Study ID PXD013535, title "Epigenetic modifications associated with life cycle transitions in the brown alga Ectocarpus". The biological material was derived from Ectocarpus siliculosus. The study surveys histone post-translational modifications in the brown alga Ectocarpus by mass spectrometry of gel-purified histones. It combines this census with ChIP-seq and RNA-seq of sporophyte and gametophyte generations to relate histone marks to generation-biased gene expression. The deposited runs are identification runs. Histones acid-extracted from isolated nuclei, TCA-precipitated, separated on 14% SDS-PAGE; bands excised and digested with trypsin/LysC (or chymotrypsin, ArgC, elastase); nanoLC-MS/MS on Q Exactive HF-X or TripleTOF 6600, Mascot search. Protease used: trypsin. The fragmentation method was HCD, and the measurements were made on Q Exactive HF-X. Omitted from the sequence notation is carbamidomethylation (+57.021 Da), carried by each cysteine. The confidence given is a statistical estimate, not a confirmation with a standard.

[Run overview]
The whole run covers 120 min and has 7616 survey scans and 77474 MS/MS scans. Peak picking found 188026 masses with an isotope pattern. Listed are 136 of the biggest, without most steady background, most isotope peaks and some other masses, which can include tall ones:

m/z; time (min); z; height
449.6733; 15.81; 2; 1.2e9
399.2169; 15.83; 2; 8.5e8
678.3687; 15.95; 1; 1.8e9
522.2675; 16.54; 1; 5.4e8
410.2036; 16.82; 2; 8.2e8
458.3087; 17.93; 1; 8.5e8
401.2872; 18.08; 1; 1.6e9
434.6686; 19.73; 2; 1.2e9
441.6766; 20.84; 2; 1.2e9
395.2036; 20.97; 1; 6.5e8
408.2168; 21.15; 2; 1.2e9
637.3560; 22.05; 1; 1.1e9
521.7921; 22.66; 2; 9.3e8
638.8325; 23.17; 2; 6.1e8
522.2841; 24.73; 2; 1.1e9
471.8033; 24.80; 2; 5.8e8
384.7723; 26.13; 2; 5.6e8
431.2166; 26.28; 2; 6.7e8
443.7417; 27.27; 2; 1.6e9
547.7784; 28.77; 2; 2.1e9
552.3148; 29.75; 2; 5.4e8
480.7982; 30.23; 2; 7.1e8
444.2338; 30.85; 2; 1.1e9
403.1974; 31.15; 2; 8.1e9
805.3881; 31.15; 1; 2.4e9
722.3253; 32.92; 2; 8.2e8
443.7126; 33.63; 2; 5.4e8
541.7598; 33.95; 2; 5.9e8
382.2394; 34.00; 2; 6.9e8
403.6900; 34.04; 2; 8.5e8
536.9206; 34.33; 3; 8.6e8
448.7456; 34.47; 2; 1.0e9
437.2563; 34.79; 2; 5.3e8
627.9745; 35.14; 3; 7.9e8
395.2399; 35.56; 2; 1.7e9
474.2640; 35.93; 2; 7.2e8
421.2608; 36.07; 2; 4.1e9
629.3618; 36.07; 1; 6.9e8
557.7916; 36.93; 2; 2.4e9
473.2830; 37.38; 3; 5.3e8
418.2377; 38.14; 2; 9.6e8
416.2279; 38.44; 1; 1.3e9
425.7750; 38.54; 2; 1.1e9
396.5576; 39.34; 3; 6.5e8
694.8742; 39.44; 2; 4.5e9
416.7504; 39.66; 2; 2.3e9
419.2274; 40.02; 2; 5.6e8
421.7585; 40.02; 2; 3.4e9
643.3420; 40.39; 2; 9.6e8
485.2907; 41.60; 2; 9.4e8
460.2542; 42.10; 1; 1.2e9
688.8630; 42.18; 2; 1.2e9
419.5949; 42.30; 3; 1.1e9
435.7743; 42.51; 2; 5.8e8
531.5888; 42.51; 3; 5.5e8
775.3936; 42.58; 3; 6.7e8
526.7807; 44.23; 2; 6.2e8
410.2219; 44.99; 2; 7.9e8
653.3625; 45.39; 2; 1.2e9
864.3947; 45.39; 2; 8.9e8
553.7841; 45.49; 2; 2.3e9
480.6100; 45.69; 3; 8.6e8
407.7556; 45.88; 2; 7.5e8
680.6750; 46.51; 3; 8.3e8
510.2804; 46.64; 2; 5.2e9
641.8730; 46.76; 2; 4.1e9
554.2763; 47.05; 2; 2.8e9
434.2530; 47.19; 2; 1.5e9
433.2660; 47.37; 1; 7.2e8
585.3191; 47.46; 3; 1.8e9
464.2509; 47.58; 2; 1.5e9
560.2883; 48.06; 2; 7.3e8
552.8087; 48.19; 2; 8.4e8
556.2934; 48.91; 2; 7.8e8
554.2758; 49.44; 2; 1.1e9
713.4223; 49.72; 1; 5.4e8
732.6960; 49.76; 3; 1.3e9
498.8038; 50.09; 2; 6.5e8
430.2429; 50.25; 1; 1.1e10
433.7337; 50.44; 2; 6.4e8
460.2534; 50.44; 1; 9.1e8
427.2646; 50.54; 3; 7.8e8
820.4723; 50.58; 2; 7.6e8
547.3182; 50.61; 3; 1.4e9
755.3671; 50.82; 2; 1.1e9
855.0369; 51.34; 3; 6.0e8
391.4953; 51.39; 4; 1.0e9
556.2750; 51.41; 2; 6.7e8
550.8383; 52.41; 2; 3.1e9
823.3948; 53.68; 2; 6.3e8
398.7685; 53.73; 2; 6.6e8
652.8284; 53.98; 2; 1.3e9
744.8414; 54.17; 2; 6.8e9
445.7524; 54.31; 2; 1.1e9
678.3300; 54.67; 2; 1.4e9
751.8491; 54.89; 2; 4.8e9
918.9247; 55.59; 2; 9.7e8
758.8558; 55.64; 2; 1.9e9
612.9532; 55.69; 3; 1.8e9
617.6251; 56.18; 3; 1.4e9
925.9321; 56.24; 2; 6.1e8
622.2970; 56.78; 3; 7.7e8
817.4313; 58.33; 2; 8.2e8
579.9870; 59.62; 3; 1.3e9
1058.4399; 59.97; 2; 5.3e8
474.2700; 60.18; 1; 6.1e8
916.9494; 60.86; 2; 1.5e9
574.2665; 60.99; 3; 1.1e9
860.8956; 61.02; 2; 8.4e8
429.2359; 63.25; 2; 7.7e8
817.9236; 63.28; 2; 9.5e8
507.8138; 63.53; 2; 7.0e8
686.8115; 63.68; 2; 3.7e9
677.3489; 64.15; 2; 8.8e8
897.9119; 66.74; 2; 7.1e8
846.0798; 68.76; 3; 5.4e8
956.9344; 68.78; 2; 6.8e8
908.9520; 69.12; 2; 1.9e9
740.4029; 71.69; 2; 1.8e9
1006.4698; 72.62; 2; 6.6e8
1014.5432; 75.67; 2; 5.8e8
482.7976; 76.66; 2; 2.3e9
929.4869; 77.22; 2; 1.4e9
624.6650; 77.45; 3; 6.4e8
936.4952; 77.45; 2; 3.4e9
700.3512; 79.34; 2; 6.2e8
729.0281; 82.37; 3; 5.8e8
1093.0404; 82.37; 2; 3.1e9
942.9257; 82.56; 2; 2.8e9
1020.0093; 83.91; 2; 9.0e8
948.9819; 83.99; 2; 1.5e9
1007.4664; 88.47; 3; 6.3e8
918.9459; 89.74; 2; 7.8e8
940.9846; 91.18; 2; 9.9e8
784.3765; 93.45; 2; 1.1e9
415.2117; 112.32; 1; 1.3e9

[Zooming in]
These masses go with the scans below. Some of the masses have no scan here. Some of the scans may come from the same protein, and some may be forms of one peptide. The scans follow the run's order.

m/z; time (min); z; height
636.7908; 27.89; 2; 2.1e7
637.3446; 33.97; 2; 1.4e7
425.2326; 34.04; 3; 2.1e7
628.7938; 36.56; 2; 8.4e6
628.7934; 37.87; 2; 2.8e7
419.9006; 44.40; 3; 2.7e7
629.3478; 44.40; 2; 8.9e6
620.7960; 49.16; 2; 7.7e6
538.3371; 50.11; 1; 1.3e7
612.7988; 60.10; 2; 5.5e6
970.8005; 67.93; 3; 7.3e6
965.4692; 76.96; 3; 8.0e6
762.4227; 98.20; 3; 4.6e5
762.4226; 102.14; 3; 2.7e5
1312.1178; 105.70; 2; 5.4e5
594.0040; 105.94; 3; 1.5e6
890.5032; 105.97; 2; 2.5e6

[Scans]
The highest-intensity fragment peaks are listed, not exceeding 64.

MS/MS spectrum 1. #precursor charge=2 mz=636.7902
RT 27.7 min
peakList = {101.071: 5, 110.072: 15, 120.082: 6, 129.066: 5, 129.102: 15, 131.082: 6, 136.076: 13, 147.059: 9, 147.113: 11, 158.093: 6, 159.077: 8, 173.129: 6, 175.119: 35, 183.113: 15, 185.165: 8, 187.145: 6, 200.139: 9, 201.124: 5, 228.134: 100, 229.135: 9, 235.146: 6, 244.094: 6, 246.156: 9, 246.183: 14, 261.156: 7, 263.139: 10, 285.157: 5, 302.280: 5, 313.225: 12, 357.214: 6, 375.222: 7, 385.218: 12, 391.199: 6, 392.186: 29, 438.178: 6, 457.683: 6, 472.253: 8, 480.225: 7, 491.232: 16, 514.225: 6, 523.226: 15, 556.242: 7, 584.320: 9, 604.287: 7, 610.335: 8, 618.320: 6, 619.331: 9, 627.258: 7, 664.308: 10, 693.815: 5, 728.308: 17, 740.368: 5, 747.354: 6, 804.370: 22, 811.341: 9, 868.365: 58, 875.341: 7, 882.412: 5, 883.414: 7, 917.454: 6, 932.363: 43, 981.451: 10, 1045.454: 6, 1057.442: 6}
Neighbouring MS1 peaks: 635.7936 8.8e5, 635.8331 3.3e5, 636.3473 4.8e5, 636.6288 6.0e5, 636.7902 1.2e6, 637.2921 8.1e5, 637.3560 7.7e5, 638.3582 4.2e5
Candidates, best first:
1. AGVIGM(ox)TM(diox)SMAR 55%
2. AGVIGM(ox)TMSM(diox)AR 35%
Same sequence; the site is what is uncertain.
From: 3-oxoacyl-[acyl-carrier-protein] reductase (Esi_0002_0211, D7FQ82)
Annotation, taking the likeliest candidate: a2+ at 101.071 | b2+ at 129.066 | y1-NH3+ at 158.093 | y1+ at 175.119 | a3+ at 200.139 | b3+ at 228.134 | y2+ at 246.156 | y7++ at 438.178 | y8-H2O++ at 457.683 | y9-CH4SO++ at 491.232 | y9-H2O++ at 514.225 | y9++ at 523.226 | y5+ at 627.258 | y6+ at 728.308 | y7-CH4SO+ at 811.341 | y8-CH4SO+ at 868.365 | y7+ at 875.341 | y8+ at 932.363 | y9-CH4SO+ at 981.451 | y9+ at 1045.454

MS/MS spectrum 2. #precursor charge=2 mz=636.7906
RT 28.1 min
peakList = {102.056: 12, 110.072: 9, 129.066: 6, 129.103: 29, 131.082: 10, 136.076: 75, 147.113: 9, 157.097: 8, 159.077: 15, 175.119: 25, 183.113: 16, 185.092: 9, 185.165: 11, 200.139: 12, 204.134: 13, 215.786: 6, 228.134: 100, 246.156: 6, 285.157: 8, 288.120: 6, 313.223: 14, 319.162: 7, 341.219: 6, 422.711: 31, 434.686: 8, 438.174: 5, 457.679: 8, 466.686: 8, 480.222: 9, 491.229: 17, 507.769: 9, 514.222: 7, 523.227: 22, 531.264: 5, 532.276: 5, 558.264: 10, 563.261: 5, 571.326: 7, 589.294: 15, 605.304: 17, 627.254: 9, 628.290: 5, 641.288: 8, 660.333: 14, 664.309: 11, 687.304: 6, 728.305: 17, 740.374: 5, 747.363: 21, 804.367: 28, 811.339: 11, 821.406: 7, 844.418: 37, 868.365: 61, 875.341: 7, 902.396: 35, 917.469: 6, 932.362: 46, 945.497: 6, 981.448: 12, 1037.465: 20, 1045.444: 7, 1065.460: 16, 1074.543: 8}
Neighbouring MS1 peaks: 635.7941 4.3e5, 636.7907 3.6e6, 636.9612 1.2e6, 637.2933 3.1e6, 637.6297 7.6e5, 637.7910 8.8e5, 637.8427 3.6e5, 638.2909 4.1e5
Candidates, best first:
1. AGVIGM(ox)TM(diox)SMAR 45%
2. AGVIGM(ox)TMSM(diox)AR 40%
Same sequence; the site is what is uncertain.
From: 3-oxoacyl-[acyl-carrier-protein] reductase (Esi_0002_0211, D7FQ82)
Annotation, taking the likeliest candidate: b2+ at 129.066 | y1+ at 175.119 | a3+ at 200.139 | b3+ at 228.134 | y2+ at 246.156 | a4+ at 313.223 | b4+ at 341.219 | y8-CH4SO++ at 434.686 | y7++ at 438.174 | y8-H2O++ at 457.679 | y8++ at 466.686 | y9-CH4SO++ at 491.229 | y9-H2O++ at 514.222 | y9++ at 523.227 | y5+ at 627.254 | y6+ at 728.305 | y7-CH4SO+ at 811.339 | y8-CH4SO+ at 868.365 | y7+ at 875.341 | y8+ at 932.362 | y9-CH4SO+ at 981.448 | y9+ at 1045.444

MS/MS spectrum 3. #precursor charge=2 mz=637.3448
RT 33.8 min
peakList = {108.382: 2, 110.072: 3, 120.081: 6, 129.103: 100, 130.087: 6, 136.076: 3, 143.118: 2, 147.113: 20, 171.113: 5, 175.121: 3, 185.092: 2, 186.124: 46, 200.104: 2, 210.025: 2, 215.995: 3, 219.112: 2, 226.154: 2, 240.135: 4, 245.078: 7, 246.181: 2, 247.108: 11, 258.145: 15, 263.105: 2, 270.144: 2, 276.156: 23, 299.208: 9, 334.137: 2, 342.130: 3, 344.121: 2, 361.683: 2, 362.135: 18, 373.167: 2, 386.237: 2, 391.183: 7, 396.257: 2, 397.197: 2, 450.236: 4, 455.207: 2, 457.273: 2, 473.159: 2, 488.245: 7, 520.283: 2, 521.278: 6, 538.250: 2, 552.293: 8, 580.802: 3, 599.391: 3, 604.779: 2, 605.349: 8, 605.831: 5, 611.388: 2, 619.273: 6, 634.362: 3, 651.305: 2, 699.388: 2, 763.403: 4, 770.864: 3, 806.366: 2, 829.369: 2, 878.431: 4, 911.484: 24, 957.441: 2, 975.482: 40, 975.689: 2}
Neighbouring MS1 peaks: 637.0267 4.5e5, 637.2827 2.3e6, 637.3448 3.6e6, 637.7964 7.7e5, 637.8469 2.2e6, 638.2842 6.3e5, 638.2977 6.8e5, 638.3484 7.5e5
Candidates, best first:
1. LGKPDEIAGM(ox)VK 99%
From: 3-oxoacyl-[acyl-carrier-protein] reductase (Esi_0002_0211, D7FQ82)
Annotation: y1-H2O+ at 129.103 | y1-NH3+ at 130.087 | a2+ at 143.118 | y1+ at 147.113 | b2+ at 171.113 | y2+ at 246.181 | b3+ at 299.208 | int(PDE) at 342.130 | b4+ at 396.257 | y4+ at 450.236 | y9++ at 488.245 | y5+ at 521.278 | y10++ at 552.293 | y11++ at 580.802 | precursor-CH4SO++ at 605.349 | y6+ at 634.362 | y7+ at 763.403 | y8+ at 878.431 | y9-CH4SO+ at 911.484 | y9+ at 975.482

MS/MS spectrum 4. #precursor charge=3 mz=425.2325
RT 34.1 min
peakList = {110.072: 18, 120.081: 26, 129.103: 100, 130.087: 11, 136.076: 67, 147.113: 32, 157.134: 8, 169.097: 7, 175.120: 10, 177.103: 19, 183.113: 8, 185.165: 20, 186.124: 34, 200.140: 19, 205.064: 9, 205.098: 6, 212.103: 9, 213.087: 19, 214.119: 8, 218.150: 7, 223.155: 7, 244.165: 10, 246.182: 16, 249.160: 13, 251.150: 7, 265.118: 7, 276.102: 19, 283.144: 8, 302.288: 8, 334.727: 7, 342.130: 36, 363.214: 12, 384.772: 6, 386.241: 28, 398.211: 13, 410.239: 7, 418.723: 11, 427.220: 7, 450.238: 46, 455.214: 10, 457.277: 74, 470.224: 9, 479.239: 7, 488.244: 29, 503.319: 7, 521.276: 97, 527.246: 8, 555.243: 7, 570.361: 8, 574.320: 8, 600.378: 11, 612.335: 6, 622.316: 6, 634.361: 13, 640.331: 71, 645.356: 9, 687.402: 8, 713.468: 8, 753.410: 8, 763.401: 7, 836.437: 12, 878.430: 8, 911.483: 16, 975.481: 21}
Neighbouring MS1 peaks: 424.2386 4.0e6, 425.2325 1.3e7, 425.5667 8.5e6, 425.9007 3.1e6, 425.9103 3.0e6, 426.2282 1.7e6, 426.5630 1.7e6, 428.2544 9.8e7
Same neutral mass as scan 3, at another charge and at about the same time. Recurring here: scan 3's y2+, y4+, y5+, y6+, y7+, y8+, y9+ and y9++.
Candidates, best first:
1. LGKPDEIAGM(ox)VK 99%
From: 3-oxoacyl-[acyl-carrier-protein] reductase (Esi_0002_0211, D7FQ82)
Annotation: y1-H2O+ at 129.103 | y1-NH3+ at 130.087 | y1+ at 147.113 | y2+ at 246.182 | int(AGM(ox)) at 276.102 | int(PDE) at 342.130 | y4-CH4SO+ at 386.241 | y4+ at 450.238 | int(PDEI) at 455.214 | y5-CH4SO+ at 457.277 | int(KPDE) at 470.224 | y9-H2O++ at 479.239 | y9++ at 488.244 | y5+ at 521.276 | y6-CH4SO+ at 570.361 | a6+ at 612.335 | b6-H2O+ at 622.316 | y6+ at 634.361 | b6+ at 640.331 | b7+ at 753.410 | y7+ at 763.401 | y8+ at 878.430 | y9-CH4SO+ at 911.483 | y9+ at 975.481

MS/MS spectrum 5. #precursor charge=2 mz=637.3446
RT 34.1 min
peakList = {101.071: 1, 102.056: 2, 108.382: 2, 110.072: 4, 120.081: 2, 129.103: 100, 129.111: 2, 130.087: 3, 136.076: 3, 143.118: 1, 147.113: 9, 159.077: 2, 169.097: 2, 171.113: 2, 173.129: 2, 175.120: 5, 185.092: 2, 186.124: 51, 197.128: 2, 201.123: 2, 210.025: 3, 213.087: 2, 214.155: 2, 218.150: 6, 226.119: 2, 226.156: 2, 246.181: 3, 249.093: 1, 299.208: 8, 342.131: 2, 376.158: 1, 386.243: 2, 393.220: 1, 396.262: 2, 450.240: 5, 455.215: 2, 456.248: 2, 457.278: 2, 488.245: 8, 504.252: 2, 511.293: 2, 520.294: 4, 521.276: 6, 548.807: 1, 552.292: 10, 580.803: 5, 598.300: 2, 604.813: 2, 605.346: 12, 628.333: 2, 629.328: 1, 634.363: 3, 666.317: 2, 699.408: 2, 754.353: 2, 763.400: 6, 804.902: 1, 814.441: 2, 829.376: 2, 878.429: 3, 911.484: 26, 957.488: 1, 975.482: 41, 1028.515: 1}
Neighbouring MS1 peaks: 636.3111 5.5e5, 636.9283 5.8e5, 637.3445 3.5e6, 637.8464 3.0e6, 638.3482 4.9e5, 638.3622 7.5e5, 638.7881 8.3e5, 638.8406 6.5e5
The same precursor as scan 3 and at about the same time. The peaks in common include that scan's y5+, y6+, y7+, y8+, y9+, y9++, y10++ and y11++.
Candidates, best first:
1. LGKPDEIAGM(ox)VK 99%
From: 3-oxoacyl-[acyl-carrier-protein] reductase (Esi_0002_0211, D7FQ82)
Annotation: imm(E) at 102.056 | y1-H2O+ at 129.103 | y1-NH3+ at 130.087 | a2+ at 143.118 | y1+ at 147.113 | b2+ at 171.113 | y2+ at 246.181 | b3+ at 299.208 | int(PDE) at 342.131 | y4-CH4SO+ at 386.243 | y3+ at 393.220 | b4+ at 396.262 | y4+ at 450.240 | int(PDEI) at 455.215 | y9-CH4SO++ at 456.248 | y5-CH4SO+ at 457.278 | y9++ at 488.245 | y5-NH3+ at 504.252 | b5+ at 511.293 | y10-CH4SO++ at 520.294 | y5+ at 521.276 | y11-CH4SO++ at 548.807 | y10++ at 552.292 | y11++ at 580.803 | precursor-CH4SO++ at 605.346 | y6+ at 634.363 | y7-CH4SO+ at 699.408 | y7+ at 763.400 | y8+ at 878.429 | y9-CH4SO+ at 911.484 | y9+ at 975.482 | b10+ at 1028.515

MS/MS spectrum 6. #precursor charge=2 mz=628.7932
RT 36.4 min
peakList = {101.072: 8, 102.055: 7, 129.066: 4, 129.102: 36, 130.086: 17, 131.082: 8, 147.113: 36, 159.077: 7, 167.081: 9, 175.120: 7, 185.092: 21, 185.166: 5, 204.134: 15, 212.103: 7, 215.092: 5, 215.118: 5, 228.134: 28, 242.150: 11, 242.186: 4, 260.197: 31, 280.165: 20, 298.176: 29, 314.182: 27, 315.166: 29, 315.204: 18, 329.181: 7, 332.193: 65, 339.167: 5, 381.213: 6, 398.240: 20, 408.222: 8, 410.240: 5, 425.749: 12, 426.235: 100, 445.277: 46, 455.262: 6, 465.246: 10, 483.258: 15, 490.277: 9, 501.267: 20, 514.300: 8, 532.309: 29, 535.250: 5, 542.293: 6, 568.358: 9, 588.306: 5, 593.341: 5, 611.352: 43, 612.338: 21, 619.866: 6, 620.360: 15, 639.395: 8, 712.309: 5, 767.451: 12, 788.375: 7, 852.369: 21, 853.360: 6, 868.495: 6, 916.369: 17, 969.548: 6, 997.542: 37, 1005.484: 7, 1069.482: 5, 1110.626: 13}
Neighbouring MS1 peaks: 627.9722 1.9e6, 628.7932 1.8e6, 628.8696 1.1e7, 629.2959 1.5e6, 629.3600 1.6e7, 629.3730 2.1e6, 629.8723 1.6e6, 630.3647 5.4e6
Candidates, best first:
1. AGVIGM(ox)TM(ox)SMAR 50%
2. AGVIGM(ox)TMSM(ox)AR 35%
Same sequence; the site is what is uncertain.
From: 3-oxoacyl-[acyl-carrier-protein] reductase (Esi_0002_0211, D7FQ82)
Annotation, taking the likeliest candidate: a2+ at 101.072 | b2+ at 129.066 | y1+ at 175.120 | b3+ at 228.134 | b5+ at 398.240 | y6+ at 712.309 | y8-CH4SO+ at 852.369 | y8+ at 916.369
Probably co-isolated: RLNIAAQTELK (2+, m/z 628.87): y1+ at 147.113 | y2+ at 260.197 | b5+ at 568.358 | b6+ at 639.395 | b7+ at 767.451 | b8+ at 868.495 | b9+ at 997.542 | b10+ at 1110.626

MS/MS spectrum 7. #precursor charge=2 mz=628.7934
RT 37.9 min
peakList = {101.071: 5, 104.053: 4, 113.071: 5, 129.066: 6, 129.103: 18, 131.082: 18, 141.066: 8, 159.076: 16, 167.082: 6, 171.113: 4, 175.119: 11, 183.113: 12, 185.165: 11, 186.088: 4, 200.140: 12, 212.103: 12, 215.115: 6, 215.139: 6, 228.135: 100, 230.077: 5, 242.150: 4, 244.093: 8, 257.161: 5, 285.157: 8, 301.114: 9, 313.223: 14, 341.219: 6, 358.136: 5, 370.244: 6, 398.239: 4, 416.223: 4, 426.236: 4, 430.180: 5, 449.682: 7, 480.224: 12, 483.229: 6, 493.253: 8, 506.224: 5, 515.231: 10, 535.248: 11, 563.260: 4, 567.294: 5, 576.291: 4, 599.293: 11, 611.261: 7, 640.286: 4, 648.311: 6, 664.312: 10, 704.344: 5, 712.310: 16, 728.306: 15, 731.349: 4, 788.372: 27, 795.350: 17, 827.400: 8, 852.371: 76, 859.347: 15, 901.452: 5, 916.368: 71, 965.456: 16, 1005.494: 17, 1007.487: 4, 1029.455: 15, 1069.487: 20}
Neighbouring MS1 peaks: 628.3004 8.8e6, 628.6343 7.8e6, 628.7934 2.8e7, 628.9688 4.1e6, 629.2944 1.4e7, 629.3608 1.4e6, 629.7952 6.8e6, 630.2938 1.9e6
Candidates, best first:
1. AGVIGM(ox)TMSM(ox)AR 80%
2. AGVIGMTM(ox)SM(ox)AR 15%
Same sequence; the site is what is uncertain.
From: 3-oxoacyl-[acyl-carrier-protein] reductase (Esi_0002_0211, D7FQ82)
Annotation, taking the likeliest candidate: a2+ at 101.071 | imm(M) at 104.053 | b2+ at 129.066 | y1+ at 175.119 | a3+ at 200.140 | b3+ at 228.135 | a4+ at 313.223 | b4+ at 341.219 | a5+ at 370.244 | b5+ at 398.239 | y4-CH4SO+ at 416.223 | y7++ at 430.180 | y8-H2O++ at 449.682 | y4+ at 480.224 | y9-CH4SO++ at 483.229 | y9-H2O++ at 506.224 | y9++ at 515.231 | y5+ at 611.261 | y6-CH4SO+ at 648.311 | y6+ at 712.310 | y7-CH4SO+ at 795.350 | y8-CH4SO+ at 852.371 | y7+ at 859.347 | y8+ at 916.368 | y9-CH4SO+ at 965.456 | y9+ at 1029.455

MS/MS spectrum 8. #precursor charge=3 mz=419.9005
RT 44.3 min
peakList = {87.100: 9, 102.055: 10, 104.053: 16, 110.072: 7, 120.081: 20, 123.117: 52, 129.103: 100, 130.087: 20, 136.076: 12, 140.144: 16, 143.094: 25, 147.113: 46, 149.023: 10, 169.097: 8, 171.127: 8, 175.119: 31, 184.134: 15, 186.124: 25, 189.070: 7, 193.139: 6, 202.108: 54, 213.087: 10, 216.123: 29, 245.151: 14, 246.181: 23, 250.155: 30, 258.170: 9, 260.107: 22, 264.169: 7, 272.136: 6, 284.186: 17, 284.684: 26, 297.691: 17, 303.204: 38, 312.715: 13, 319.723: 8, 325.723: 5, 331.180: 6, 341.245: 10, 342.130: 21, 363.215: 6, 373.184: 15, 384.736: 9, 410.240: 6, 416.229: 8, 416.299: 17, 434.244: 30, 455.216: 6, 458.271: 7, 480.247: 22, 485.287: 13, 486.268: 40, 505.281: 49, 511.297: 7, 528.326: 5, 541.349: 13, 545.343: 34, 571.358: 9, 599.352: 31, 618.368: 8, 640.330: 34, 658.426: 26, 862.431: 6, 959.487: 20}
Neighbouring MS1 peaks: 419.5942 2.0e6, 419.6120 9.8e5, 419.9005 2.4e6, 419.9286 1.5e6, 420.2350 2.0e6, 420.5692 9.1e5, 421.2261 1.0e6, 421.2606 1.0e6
Compared with scan 5, the neutral mass is about 15.99 Da lighter. Shared peaks include that scan's y1+ and y2+. Shifted by that mass: that scan's y4+ to 434.244, y5+ to 505.281, y6+ to 618.368, y8+ to 862.431, y9+ to 959.487.
Candidates, best first:
1. LGKPDEIAGMVK 99%
From: 3-oxoacyl-[acyl-carrier-protein] reductase (Esi_0002_0211, D7FQ82)
Annotation: imm(E) at 102.055 | imm(M) at 104.053 | y1-H2O+ at 129.103 | y1-NH3+ at 130.087 | y1+ at 147.113 | y2+ at 246.181 | int(AGM) at 260.107 | int(PDE) at 342.130 | y4+ at 434.244 | int(PDEI) at 455.216 | y9++ at 480.247 | y5+ at 505.281 | y6+ at 618.368 | b6+ at 640.330 | y8+ at 862.431 | y9+ at 959.487
Probably co-isolated: RDTLLLELKR (3+, m/z 419.59): y1+ at 175.119 | b2+ at 272.136 | b3+ at 373.184 | y3+ at 416.299 | b4+ at 486.268 | y4+ at 545.343 | b5+ at 599.352 | y5+ at 658.426

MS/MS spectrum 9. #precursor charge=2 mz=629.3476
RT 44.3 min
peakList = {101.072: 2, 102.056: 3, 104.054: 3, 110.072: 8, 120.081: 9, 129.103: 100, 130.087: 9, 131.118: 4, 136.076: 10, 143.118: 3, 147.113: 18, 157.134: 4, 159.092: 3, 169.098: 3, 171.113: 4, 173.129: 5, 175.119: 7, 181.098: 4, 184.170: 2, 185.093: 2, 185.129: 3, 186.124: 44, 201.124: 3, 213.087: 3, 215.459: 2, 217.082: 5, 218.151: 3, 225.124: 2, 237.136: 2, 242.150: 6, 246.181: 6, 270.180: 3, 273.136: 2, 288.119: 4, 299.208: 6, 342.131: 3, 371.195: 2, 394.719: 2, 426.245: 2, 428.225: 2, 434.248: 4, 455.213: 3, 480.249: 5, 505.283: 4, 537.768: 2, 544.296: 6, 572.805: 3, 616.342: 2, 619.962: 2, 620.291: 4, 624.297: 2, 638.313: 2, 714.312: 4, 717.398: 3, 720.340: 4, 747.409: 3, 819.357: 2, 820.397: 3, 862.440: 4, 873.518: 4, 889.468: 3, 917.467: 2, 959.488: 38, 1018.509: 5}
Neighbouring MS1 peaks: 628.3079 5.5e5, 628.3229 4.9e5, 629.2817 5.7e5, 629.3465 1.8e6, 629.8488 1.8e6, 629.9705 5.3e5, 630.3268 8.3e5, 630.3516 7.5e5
Same neutral mass as scan 8, at another charge and at about the same time. The peaks in common include that scan's y1+, y2+, y4+, y5+, y8+, y9+ and y9++.
Candidates, best first:
1. LGKPDEIAGMVK 99%
From: 3-oxoacyl-[acyl-carrier-protein] reductase (Esi_0002_0211, D7FQ82)
Annotation: imm(E) at 102.056 | imm(M) at 104.054 | y1-H2O+ at 129.103 | y1-NH3+ at 130.087 | a2+ at 143.118 | y1+ at 147.113 | b2+ at 171.113 | int(IAG) at 242.150 | y2+ at 246.181 | b3+ at 299.208 | int(PDE) at 342.131 | int(EIAG) at 371.195 | y4+ at 434.248 | int(PDEI) at 455.213 | y9++ at 480.249 | y5+ at 505.283 | y10++ at 544.296 | y11++ at 572.805 | y7+ at 747.409 | y8+ at 862.440 | y9+ at 959.488

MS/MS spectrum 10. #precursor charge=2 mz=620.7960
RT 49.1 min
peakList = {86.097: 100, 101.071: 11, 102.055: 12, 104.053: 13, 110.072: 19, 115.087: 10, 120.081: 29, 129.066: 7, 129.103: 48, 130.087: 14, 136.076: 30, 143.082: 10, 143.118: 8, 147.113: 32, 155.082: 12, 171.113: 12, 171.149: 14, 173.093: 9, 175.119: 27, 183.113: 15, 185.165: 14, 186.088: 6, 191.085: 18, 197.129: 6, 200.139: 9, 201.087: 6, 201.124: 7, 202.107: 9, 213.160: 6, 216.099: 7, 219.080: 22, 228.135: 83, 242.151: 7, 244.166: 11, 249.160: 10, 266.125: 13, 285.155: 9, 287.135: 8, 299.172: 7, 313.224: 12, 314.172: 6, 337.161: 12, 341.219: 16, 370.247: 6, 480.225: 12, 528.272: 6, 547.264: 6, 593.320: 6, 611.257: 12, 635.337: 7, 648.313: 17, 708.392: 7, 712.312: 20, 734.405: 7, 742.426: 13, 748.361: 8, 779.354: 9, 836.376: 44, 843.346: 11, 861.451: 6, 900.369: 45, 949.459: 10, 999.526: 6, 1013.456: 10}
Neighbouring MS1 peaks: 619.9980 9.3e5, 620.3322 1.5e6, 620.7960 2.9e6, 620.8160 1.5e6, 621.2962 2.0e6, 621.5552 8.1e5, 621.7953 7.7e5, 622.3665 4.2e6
Candidates, best first:
1. AGVIGMTMSM(ox)AR 95%
From: 3-oxoacyl-[acyl-carrier-protein] reductase (Esi_0002_0211, D7FQ82)
Annotation: imm(L/I) at 86.097 | a2+ at 101.071 | imm(M) at 104.053 | b2+ at 129.066 | y1+ at 175.119 | a3+ at 200.139 | b3+ at 228.135 | a4+ at 313.224 | b4+ at 341.219 | y4+ at 480.225 | y5-CH4SO+ at 547.264 | y5+ at 611.257 | y6-CH4SO+ at 648.313 | y6+ at 712.312 | y7-CH4SO+ at 779.354 | y8-CH4SO+ at 836.376 | y7+ at 843.346 | y8+ at 900.369 | y9-CH4SO+ at 949.459 | y9+ at 1013.456

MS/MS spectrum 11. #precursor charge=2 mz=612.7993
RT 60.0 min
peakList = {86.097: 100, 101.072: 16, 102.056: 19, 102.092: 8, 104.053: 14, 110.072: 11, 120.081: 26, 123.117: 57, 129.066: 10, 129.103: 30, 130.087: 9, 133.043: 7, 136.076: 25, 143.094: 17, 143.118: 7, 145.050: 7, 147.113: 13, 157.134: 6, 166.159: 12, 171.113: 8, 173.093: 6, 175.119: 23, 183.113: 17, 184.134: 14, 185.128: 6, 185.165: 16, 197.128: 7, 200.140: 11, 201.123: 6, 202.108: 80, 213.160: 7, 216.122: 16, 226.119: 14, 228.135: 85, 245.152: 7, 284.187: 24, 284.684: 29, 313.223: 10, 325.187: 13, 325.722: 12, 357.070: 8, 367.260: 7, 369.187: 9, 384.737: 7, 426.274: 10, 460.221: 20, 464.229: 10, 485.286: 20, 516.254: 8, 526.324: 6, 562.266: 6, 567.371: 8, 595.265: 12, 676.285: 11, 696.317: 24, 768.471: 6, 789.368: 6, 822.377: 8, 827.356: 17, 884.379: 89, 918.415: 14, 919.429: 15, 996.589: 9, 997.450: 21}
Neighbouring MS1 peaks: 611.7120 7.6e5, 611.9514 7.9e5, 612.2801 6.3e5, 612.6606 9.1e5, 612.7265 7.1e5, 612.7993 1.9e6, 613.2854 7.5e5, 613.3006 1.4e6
Compared with scan 10, this peptide measures about 15.99 Da lighter. The peaks in common include scan 10's b2+, b3+ and y1+. Shifted by that mass: that scan's y4+ to 464.229, y5+ to 595.265, y6+ to 696.317, y7+ to 827.356, y8+ to 884.379.
Candidates, best first:
1. AGVIGMTMSMAR 99%
From: 3-oxoacyl-[acyl-carrier-protein] reductase (Esi_0002_0211, D7FQ82)
Annotation: imm(L/I) at 86.097 | a2+ at 101.072 | imm(M) at 104.053 | b2+ at 129.066 | y1+ at 175.119 | a3+ at 200.140 | b3+ at 228.135 | y4+ at 464.229 | y5+ at 595.265 | y6+ at 696.317 | y7+ at 827.356 | y8+ at 884.379

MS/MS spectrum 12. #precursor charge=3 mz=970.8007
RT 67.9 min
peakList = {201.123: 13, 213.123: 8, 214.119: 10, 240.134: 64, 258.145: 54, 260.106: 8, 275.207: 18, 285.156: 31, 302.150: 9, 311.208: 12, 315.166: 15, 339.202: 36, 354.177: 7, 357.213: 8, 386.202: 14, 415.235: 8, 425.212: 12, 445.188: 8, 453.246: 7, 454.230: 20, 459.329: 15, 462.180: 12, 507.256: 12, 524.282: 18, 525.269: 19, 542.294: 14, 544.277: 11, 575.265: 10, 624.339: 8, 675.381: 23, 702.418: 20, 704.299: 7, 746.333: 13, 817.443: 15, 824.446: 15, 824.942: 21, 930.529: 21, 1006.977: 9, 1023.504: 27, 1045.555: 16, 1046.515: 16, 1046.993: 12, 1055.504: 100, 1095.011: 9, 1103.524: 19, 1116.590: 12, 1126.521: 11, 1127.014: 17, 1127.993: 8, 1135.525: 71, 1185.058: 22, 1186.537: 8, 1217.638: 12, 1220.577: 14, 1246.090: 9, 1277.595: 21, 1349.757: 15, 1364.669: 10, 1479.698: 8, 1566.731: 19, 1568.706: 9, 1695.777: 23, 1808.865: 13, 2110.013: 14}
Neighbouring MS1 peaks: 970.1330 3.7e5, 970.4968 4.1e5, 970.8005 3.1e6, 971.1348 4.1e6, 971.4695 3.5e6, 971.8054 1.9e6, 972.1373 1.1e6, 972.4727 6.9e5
Candidates, best first:
1. GVTVNAVCPGFIESDM(ox)TADLDQDAIKK 99%
From: 3-oxoacyl-[acyl-carrier-protein] reductase (Esi_0002_0211, D7FQ82)
Annotation: int(VT) at 201.123 | int(VN) at 214.119 | b3-H2O+ at 240.134 | b3+ at 258.145 | int(VC) at 260.106 | y2+ at 275.207 | int(VNA) at 285.156 | int(PGF) at 302.150 | int(TVN) at 315.166 | b4-H2O+ at 339.202 | b4+ at 357.213 | int(TVNA) at 386.202 | int(PGFI) at 415.235 | int(NAVC) at 445.188 | b5-H2O+ at 453.246 | b5-NH3+ at 454.230 | y4+ at 459.329 | int(CPGF) at 462.180 | b6-H2O+ at 524.282 | b6-NH3+ at 525.269 | b6+ at 542.294 | int(PGFIE) at 544.277 | b7-NH3+ at 624.339 | y6+ at 702.418 | y7+ at 817.443 | y8+ at 930.529 | y18++ at 1006.977 | y19-CH4SO++ at 1023.504 | y9+ at 1045.555 | y19-NH3++ at 1046.993 | y19++ at 1055.504 | y20-CH4SO++ at 1103.524 | y10+ at 1116.590 | y20-H2O++ at 1126.521 | y20-NH3++ at 1127.014 | y20++ at 1135.525 | y21++ at 1185.058 | y11+ at 1217.638 | y22++ at 1220.577 | y23++ at 1277.595 | y12+ at 1364.669 | y13+ at 1479.698 | y14+ at 1566.731 | y15+ at 1695.777 | y16+ at 1808.865 | y19+ at 2110.013

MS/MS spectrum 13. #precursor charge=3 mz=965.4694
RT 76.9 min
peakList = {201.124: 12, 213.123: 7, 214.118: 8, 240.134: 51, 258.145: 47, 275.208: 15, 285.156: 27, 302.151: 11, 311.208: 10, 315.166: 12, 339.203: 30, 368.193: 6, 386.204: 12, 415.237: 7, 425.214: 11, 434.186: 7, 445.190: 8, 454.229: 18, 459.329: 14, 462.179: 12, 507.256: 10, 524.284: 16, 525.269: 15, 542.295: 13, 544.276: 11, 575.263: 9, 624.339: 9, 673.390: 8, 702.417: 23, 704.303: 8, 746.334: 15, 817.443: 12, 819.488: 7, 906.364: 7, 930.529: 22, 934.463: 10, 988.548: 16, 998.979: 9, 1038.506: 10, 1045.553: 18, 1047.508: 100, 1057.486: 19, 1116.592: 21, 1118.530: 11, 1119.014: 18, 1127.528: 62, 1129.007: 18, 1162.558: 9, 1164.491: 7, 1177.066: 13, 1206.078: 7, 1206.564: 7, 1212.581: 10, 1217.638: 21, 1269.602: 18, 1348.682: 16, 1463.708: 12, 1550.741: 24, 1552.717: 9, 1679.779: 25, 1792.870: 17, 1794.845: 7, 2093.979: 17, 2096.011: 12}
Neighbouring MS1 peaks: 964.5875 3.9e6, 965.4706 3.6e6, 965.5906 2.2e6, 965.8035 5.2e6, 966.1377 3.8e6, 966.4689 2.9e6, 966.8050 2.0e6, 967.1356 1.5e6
Against scan 12, this peptide measures about 15.99 Da lighter. The peaks in common include that scan's y2+, y4+, y6+, y7+, y8+, y9+, y10+ and y11+. Shifted by that mass: scan 12's y12+ to 1348.682, y13+ to 1463.708, y14+ to 1550.741, y15+ to 1679.779, y16+ to 1792.870.
Candidates, best first:
1. GVTVNAVCPGFIESDMTADLDQDAIKK 99%
From: 3-oxoacyl-[acyl-carrier-protein] reductase (Esi_0002_0211, D7FQ82)
Annotation: int(VT) at 201.124 | int(VN) at 214.118 | b3-H2O+ at 240.134 | b3+ at 258.145 | y2+ at 275.208 | int(VNA) at 285.156 | int(PGF) at 302.151 | int(TVN) at 315.166 | b4-H2O+ at 339.203 | int(TVNA) at 386.204 | int(PGFI) at 415.237 | int(NAVC) at 445.190 | b5-NH3+ at 454.229 | y4+ at 459.329 | int(CPGF) at 462.179 | b6-H2O+ at 524.284 | b6-NH3+ at 525.269 | b6+ at 542.295 | int(PGFIE) at 544.276 | b7-NH3+ at 624.339 | y6+ at 702.417 | y7+ at 817.443 | y8+ at 930.529 | y18++ at 998.979 | y19-H2O++ at 1038.506 | y9+ at 1045.553 | y19++ at 1047.508 | y10+ at 1116.592 | y20-H2O++ at 1118.530 | y20-NH3++ at 1119.014 | y20++ at 1127.528 | y21++ at 1177.066 | y22++ at 1212.581 | y11+ at 1217.638 | y23++ at 1269.602 | y12+ at 1348.682 | y13+ at 1463.708 | y14+ at 1550.741 | y15+ at 1679.779 | y16+ at 1792.870

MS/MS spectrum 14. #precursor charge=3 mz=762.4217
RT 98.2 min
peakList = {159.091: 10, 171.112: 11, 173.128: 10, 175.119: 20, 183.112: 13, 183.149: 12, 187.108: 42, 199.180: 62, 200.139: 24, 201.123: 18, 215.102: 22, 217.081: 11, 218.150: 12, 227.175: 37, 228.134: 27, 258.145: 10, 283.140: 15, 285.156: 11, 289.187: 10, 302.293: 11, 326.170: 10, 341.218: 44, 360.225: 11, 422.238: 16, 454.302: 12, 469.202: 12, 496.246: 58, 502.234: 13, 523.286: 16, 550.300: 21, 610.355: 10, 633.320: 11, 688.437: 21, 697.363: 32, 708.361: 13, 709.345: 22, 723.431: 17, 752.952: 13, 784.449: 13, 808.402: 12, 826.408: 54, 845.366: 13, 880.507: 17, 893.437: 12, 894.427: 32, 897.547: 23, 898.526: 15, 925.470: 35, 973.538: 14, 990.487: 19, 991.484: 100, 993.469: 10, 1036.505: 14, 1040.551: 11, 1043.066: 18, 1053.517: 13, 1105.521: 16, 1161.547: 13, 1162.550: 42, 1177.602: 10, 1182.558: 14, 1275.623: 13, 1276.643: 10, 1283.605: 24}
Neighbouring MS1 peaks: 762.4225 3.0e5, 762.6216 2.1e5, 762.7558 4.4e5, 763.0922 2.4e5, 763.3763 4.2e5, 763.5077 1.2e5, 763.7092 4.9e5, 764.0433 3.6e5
Candidates, best first:
1. IINISSIVGLIGNPGQAN(deam)YAAAK 60%
2. IINISSIVGLIGNPGQ(deam)ANYAAAK 35%
Same sequence; the site is what is uncertain.
From: 3-oxoacyl-[acyl-carrier-protein] reductase (Esi_0002_0211, D7FQ82)
Annotation, taking the likeliest candidate: int(GL) at 171.112 | a2+ at 199.180 | y2-H2O+ at 200.139 | y2-NH3+ at 201.123 | y2+ at 218.150 | b2+ at 227.175 | int(IN) at 228.134 | int(PGQ) at 283.140 | int(IGN) at 285.156 | y3+ at 289.187 | b3+ at 341.218 | y4+ at 360.225 | b4+ at 454.302 | int(PGQAN(deam)) at 469.202 | y10++ at 496.246 | y5+ at 523.286 | b6-H2O+ at 610.355 | y7+ at 709.345 | b7-H2O+ at 723.431 | b9-NH3+ at 880.507 | y9+ at 894.427 | b9+ at 897.547 | y10+ at 991.484 | y11+ at 1105.521 | y12+ at 1162.550 | y13+ at 1275.623

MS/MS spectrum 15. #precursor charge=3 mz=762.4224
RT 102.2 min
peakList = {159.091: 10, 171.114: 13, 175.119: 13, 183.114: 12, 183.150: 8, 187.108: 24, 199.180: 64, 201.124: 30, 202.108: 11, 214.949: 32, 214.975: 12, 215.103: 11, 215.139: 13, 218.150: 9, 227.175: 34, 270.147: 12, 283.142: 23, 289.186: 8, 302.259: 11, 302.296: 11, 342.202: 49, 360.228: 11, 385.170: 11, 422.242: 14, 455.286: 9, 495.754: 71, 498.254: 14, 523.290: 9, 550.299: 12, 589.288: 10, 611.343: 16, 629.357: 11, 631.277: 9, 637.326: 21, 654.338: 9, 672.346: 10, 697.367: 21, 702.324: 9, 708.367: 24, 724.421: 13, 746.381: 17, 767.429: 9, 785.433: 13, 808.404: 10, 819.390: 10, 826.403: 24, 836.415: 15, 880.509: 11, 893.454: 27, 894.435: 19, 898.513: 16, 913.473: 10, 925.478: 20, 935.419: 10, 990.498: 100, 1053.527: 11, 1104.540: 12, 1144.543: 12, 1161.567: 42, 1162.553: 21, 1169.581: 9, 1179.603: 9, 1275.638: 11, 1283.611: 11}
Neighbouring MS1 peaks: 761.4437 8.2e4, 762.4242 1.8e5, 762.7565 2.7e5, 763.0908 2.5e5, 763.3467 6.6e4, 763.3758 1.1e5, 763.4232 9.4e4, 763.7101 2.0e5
Candidates, best first:
1. IIN(deam)ISSIVGLIGNPGQANYAAAK 99%
From: 3-oxoacyl-[acyl-carrier-protein] reductase (Esi_0002_0211, D7FQ82)
Annotation: int(GL) at 171.114 | a2+ at 199.180 | y2-NH3+ at 201.124 | y2+ at 218.150 | b2+ at 227.175 | int(PGQ) at 283.142 | y3+ at 289.186 | b3+ at 342.202 | y4+ at 360.228 | b4+ at 455.286 | y10++ at 495.754 | y5+ at 523.290 | b6-H2O+ at 611.343 | b6+ at 629.357 | y6+ at 637.326 | y7+ at 708.367 | b7-H2O+ at 724.421 | y8-NH3+ at 819.390 | y8+ at 836.415 | b9-H2O+ at 880.509 | y9+ at 893.454 | b9+ at 898.513 | y10+ at 990.498 | y11+ at 1104.540 | y12-NH3+ at 1144.543 | y12+ at 1161.567

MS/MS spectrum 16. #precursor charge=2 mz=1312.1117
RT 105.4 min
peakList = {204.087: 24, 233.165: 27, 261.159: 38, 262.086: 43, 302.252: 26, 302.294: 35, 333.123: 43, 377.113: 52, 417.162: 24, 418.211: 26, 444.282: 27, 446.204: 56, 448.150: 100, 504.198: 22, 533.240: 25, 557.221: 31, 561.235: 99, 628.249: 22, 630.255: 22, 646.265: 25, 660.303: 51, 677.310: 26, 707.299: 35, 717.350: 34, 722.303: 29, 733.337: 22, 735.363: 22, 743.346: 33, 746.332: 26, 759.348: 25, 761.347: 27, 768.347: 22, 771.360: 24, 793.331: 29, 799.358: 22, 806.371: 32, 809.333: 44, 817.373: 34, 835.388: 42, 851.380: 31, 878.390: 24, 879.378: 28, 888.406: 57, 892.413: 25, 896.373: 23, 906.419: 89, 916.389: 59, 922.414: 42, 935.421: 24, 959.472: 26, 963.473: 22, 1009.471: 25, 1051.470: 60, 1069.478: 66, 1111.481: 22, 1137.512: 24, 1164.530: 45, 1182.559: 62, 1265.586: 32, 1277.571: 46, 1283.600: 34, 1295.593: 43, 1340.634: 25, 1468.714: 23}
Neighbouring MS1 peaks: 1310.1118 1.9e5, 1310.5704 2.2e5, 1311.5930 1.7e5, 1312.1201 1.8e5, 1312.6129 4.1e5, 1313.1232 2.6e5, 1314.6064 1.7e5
Candidates, best first:
1. FIATEDSAAYITGQTFTVDGGM(ox)AIGA 90%
From: 3-oxoacyl-[acyl-carrier-protein] reductase (Esi_0002_0211, D7FQ82)
Annotation: a2+ at 233.165 | b2+ at 261.159 | int(GGM(ox)) at 262.086 | int(GGM(ox)A) at 333.123 | int(DGGM(ox)) at 377.113 | int(ATED) at 417.162 | b6+ at 677.310 | y8+ at 707.299 | b7-H2O+ at 746.332 | y9+ at 806.371 | b8-H2O+ at 817.373 | b8+ at 835.388 | b9-H2O+ at 888.406 | b9+ at 906.419 | b10-H2O+ at 1051.470 | b10+ at 1069.478 | y12-H2O+ at 1137.512 | b11+ at 1182.559 | b12-H2O+ at 1265.586 | b12+ at 1283.600 | b13+ at 1340.634

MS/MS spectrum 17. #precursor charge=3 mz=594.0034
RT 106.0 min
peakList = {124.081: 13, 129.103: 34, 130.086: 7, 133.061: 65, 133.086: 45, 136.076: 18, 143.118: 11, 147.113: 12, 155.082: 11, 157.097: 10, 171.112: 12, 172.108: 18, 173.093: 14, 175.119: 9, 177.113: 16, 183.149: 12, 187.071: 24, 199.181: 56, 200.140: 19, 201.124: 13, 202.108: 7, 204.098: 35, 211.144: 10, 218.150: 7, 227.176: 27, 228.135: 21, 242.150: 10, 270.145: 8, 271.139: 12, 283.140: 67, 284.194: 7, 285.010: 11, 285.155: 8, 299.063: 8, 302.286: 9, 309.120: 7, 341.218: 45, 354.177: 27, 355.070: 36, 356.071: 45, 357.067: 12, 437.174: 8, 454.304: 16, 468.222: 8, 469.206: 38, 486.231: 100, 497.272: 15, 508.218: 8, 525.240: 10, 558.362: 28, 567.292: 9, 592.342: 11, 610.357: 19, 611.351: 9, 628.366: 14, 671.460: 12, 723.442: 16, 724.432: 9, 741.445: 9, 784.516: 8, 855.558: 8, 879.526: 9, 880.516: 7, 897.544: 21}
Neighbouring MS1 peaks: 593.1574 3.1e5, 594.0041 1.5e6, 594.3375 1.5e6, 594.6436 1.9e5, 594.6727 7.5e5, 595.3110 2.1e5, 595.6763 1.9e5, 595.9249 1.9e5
Candidates, best first:
1. IINISSIVGLIGNPGQAN 99%
From: 3-oxoacyl-[acyl-carrier-protein] reductase (Esi_0002_0211, D7FQ82)
Annotation: int(VG-CO) at 129.103 | y1+ at 133.061 | int(GL-CO) at 143.118 | int(PG) at 155.082 | int(VG) at 157.097 | int(GL) at 171.112 | y2-NH3+ at 187.071 | a2+ at 199.181 | int(IN-CO) at 200.140 | int(IS) at 201.124 | y2+ at 204.098 | b2+ at 227.176 | int(IN) at 228.135 | int(PGQ) at 283.140 | int(IGN) at 285.155 | b3+ at 341.218 | int(PGQA) at 354.177 | b4+ at 454.304 | y5-NH3+ at 469.206 | y5+ at 486.231 | b6-H2O+ at 610.357 | b6+ at 628.366 | b7-H2O+ at 723.442 | b7-NH3+ at 724.432 | b7+ at 741.445 | b9-H2O+ at 879.526 | b9-NH3+ at 880.516 | b9+ at 897.544

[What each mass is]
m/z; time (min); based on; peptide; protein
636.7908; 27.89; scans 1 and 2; AGVIGM(ox)TM(diox)SMAR (site uncertain); 3-oxoacyl-[acyl-carrier-protein] reductase (D7FQ82)
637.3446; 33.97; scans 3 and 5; LGKPDEIAGM(ox)VK; 3-oxoacyl-[acyl-carrier-protein] reductase (D7FQ82)
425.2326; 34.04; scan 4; LGKPDEIAGM(ox)VK; 3-oxoacyl-[acyl-carrier-protein] reductase (D7FQ82)
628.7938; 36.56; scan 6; AGVIGM(ox)TM(ox)SMAR (site uncertain); 3-oxoacyl-[acyl-carrier-protein] reductase (D7FQ82)
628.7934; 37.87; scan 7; AGVIGM(ox)TMSM(ox)AR (site uncertain); 3-oxoacyl-[acyl-carrier-protein] reductase (D7FQ82)
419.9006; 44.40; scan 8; LGKPDEIAGMVK; 3-oxoacyl-[acyl-carrier-protein] reductase (D7FQ82)
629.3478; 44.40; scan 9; LGKPDEIAGMVK; 3-oxoacyl-[acyl-carrier-protein] reductase (D7FQ82)
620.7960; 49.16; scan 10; AGVIGMTMSM(ox)AR; 3-oxoacyl-[acyl-carrier-protein] reductase (D7FQ82)
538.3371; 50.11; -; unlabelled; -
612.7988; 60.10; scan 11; AGVIGMTMSMAR; 3-oxoacyl-[acyl-carrier-protein] reductase (D7FQ82)
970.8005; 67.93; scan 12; GVTVNAVCPGFIESDM(ox)TADLDQDAIKK; 3-oxoacyl-[acyl-carrier-protein] reductase (D7FQ82)
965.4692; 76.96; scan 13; GVTVNAVCPGFIESDMTADLDQDAIKK; 3-oxoacyl-[acyl-carrier-protein] reductase (D7FQ82)
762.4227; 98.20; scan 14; IINISSIVGLIGNPGQAN(deam)YAAAK (site uncertain); 3-oxoacyl-[acyl-carrier-protein] reductase (D7FQ82)
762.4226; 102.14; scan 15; IIN(deam)ISSIVGLIGNPGQANYAAAK; 3-oxoacyl-[acyl-carrier-protein] reductase (D7FQ82)
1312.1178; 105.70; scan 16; FIATEDSAAYITGQTFTVDGGM(ox)AIGA; 3-oxoacyl-[acyl-carrier-protein] reductase (D7FQ82)
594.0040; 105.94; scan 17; IINISSIVGLIGNPGQAN; 3-oxoacyl-[acyl-carrier-protein] reductase (D7FQ82)
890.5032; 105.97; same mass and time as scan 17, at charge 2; IINISSIVGLIGNPGQAN; 3-oxoacyl-[acyl-carrier-protein] reductase (D7FQ82)

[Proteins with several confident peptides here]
- Scans 1, 2, 3, 4, 5, 6, 7, 8, 9, 10, 11, 12, 13, 14, 15, 16 and 17: 6 peptides of 3-oxoacyl-[acyl-carrier-protein] reductase (Esi_0002_0211, D7FQ82). These scans cover residues 182-216, 222-248 and 255-292 of its 292 residues.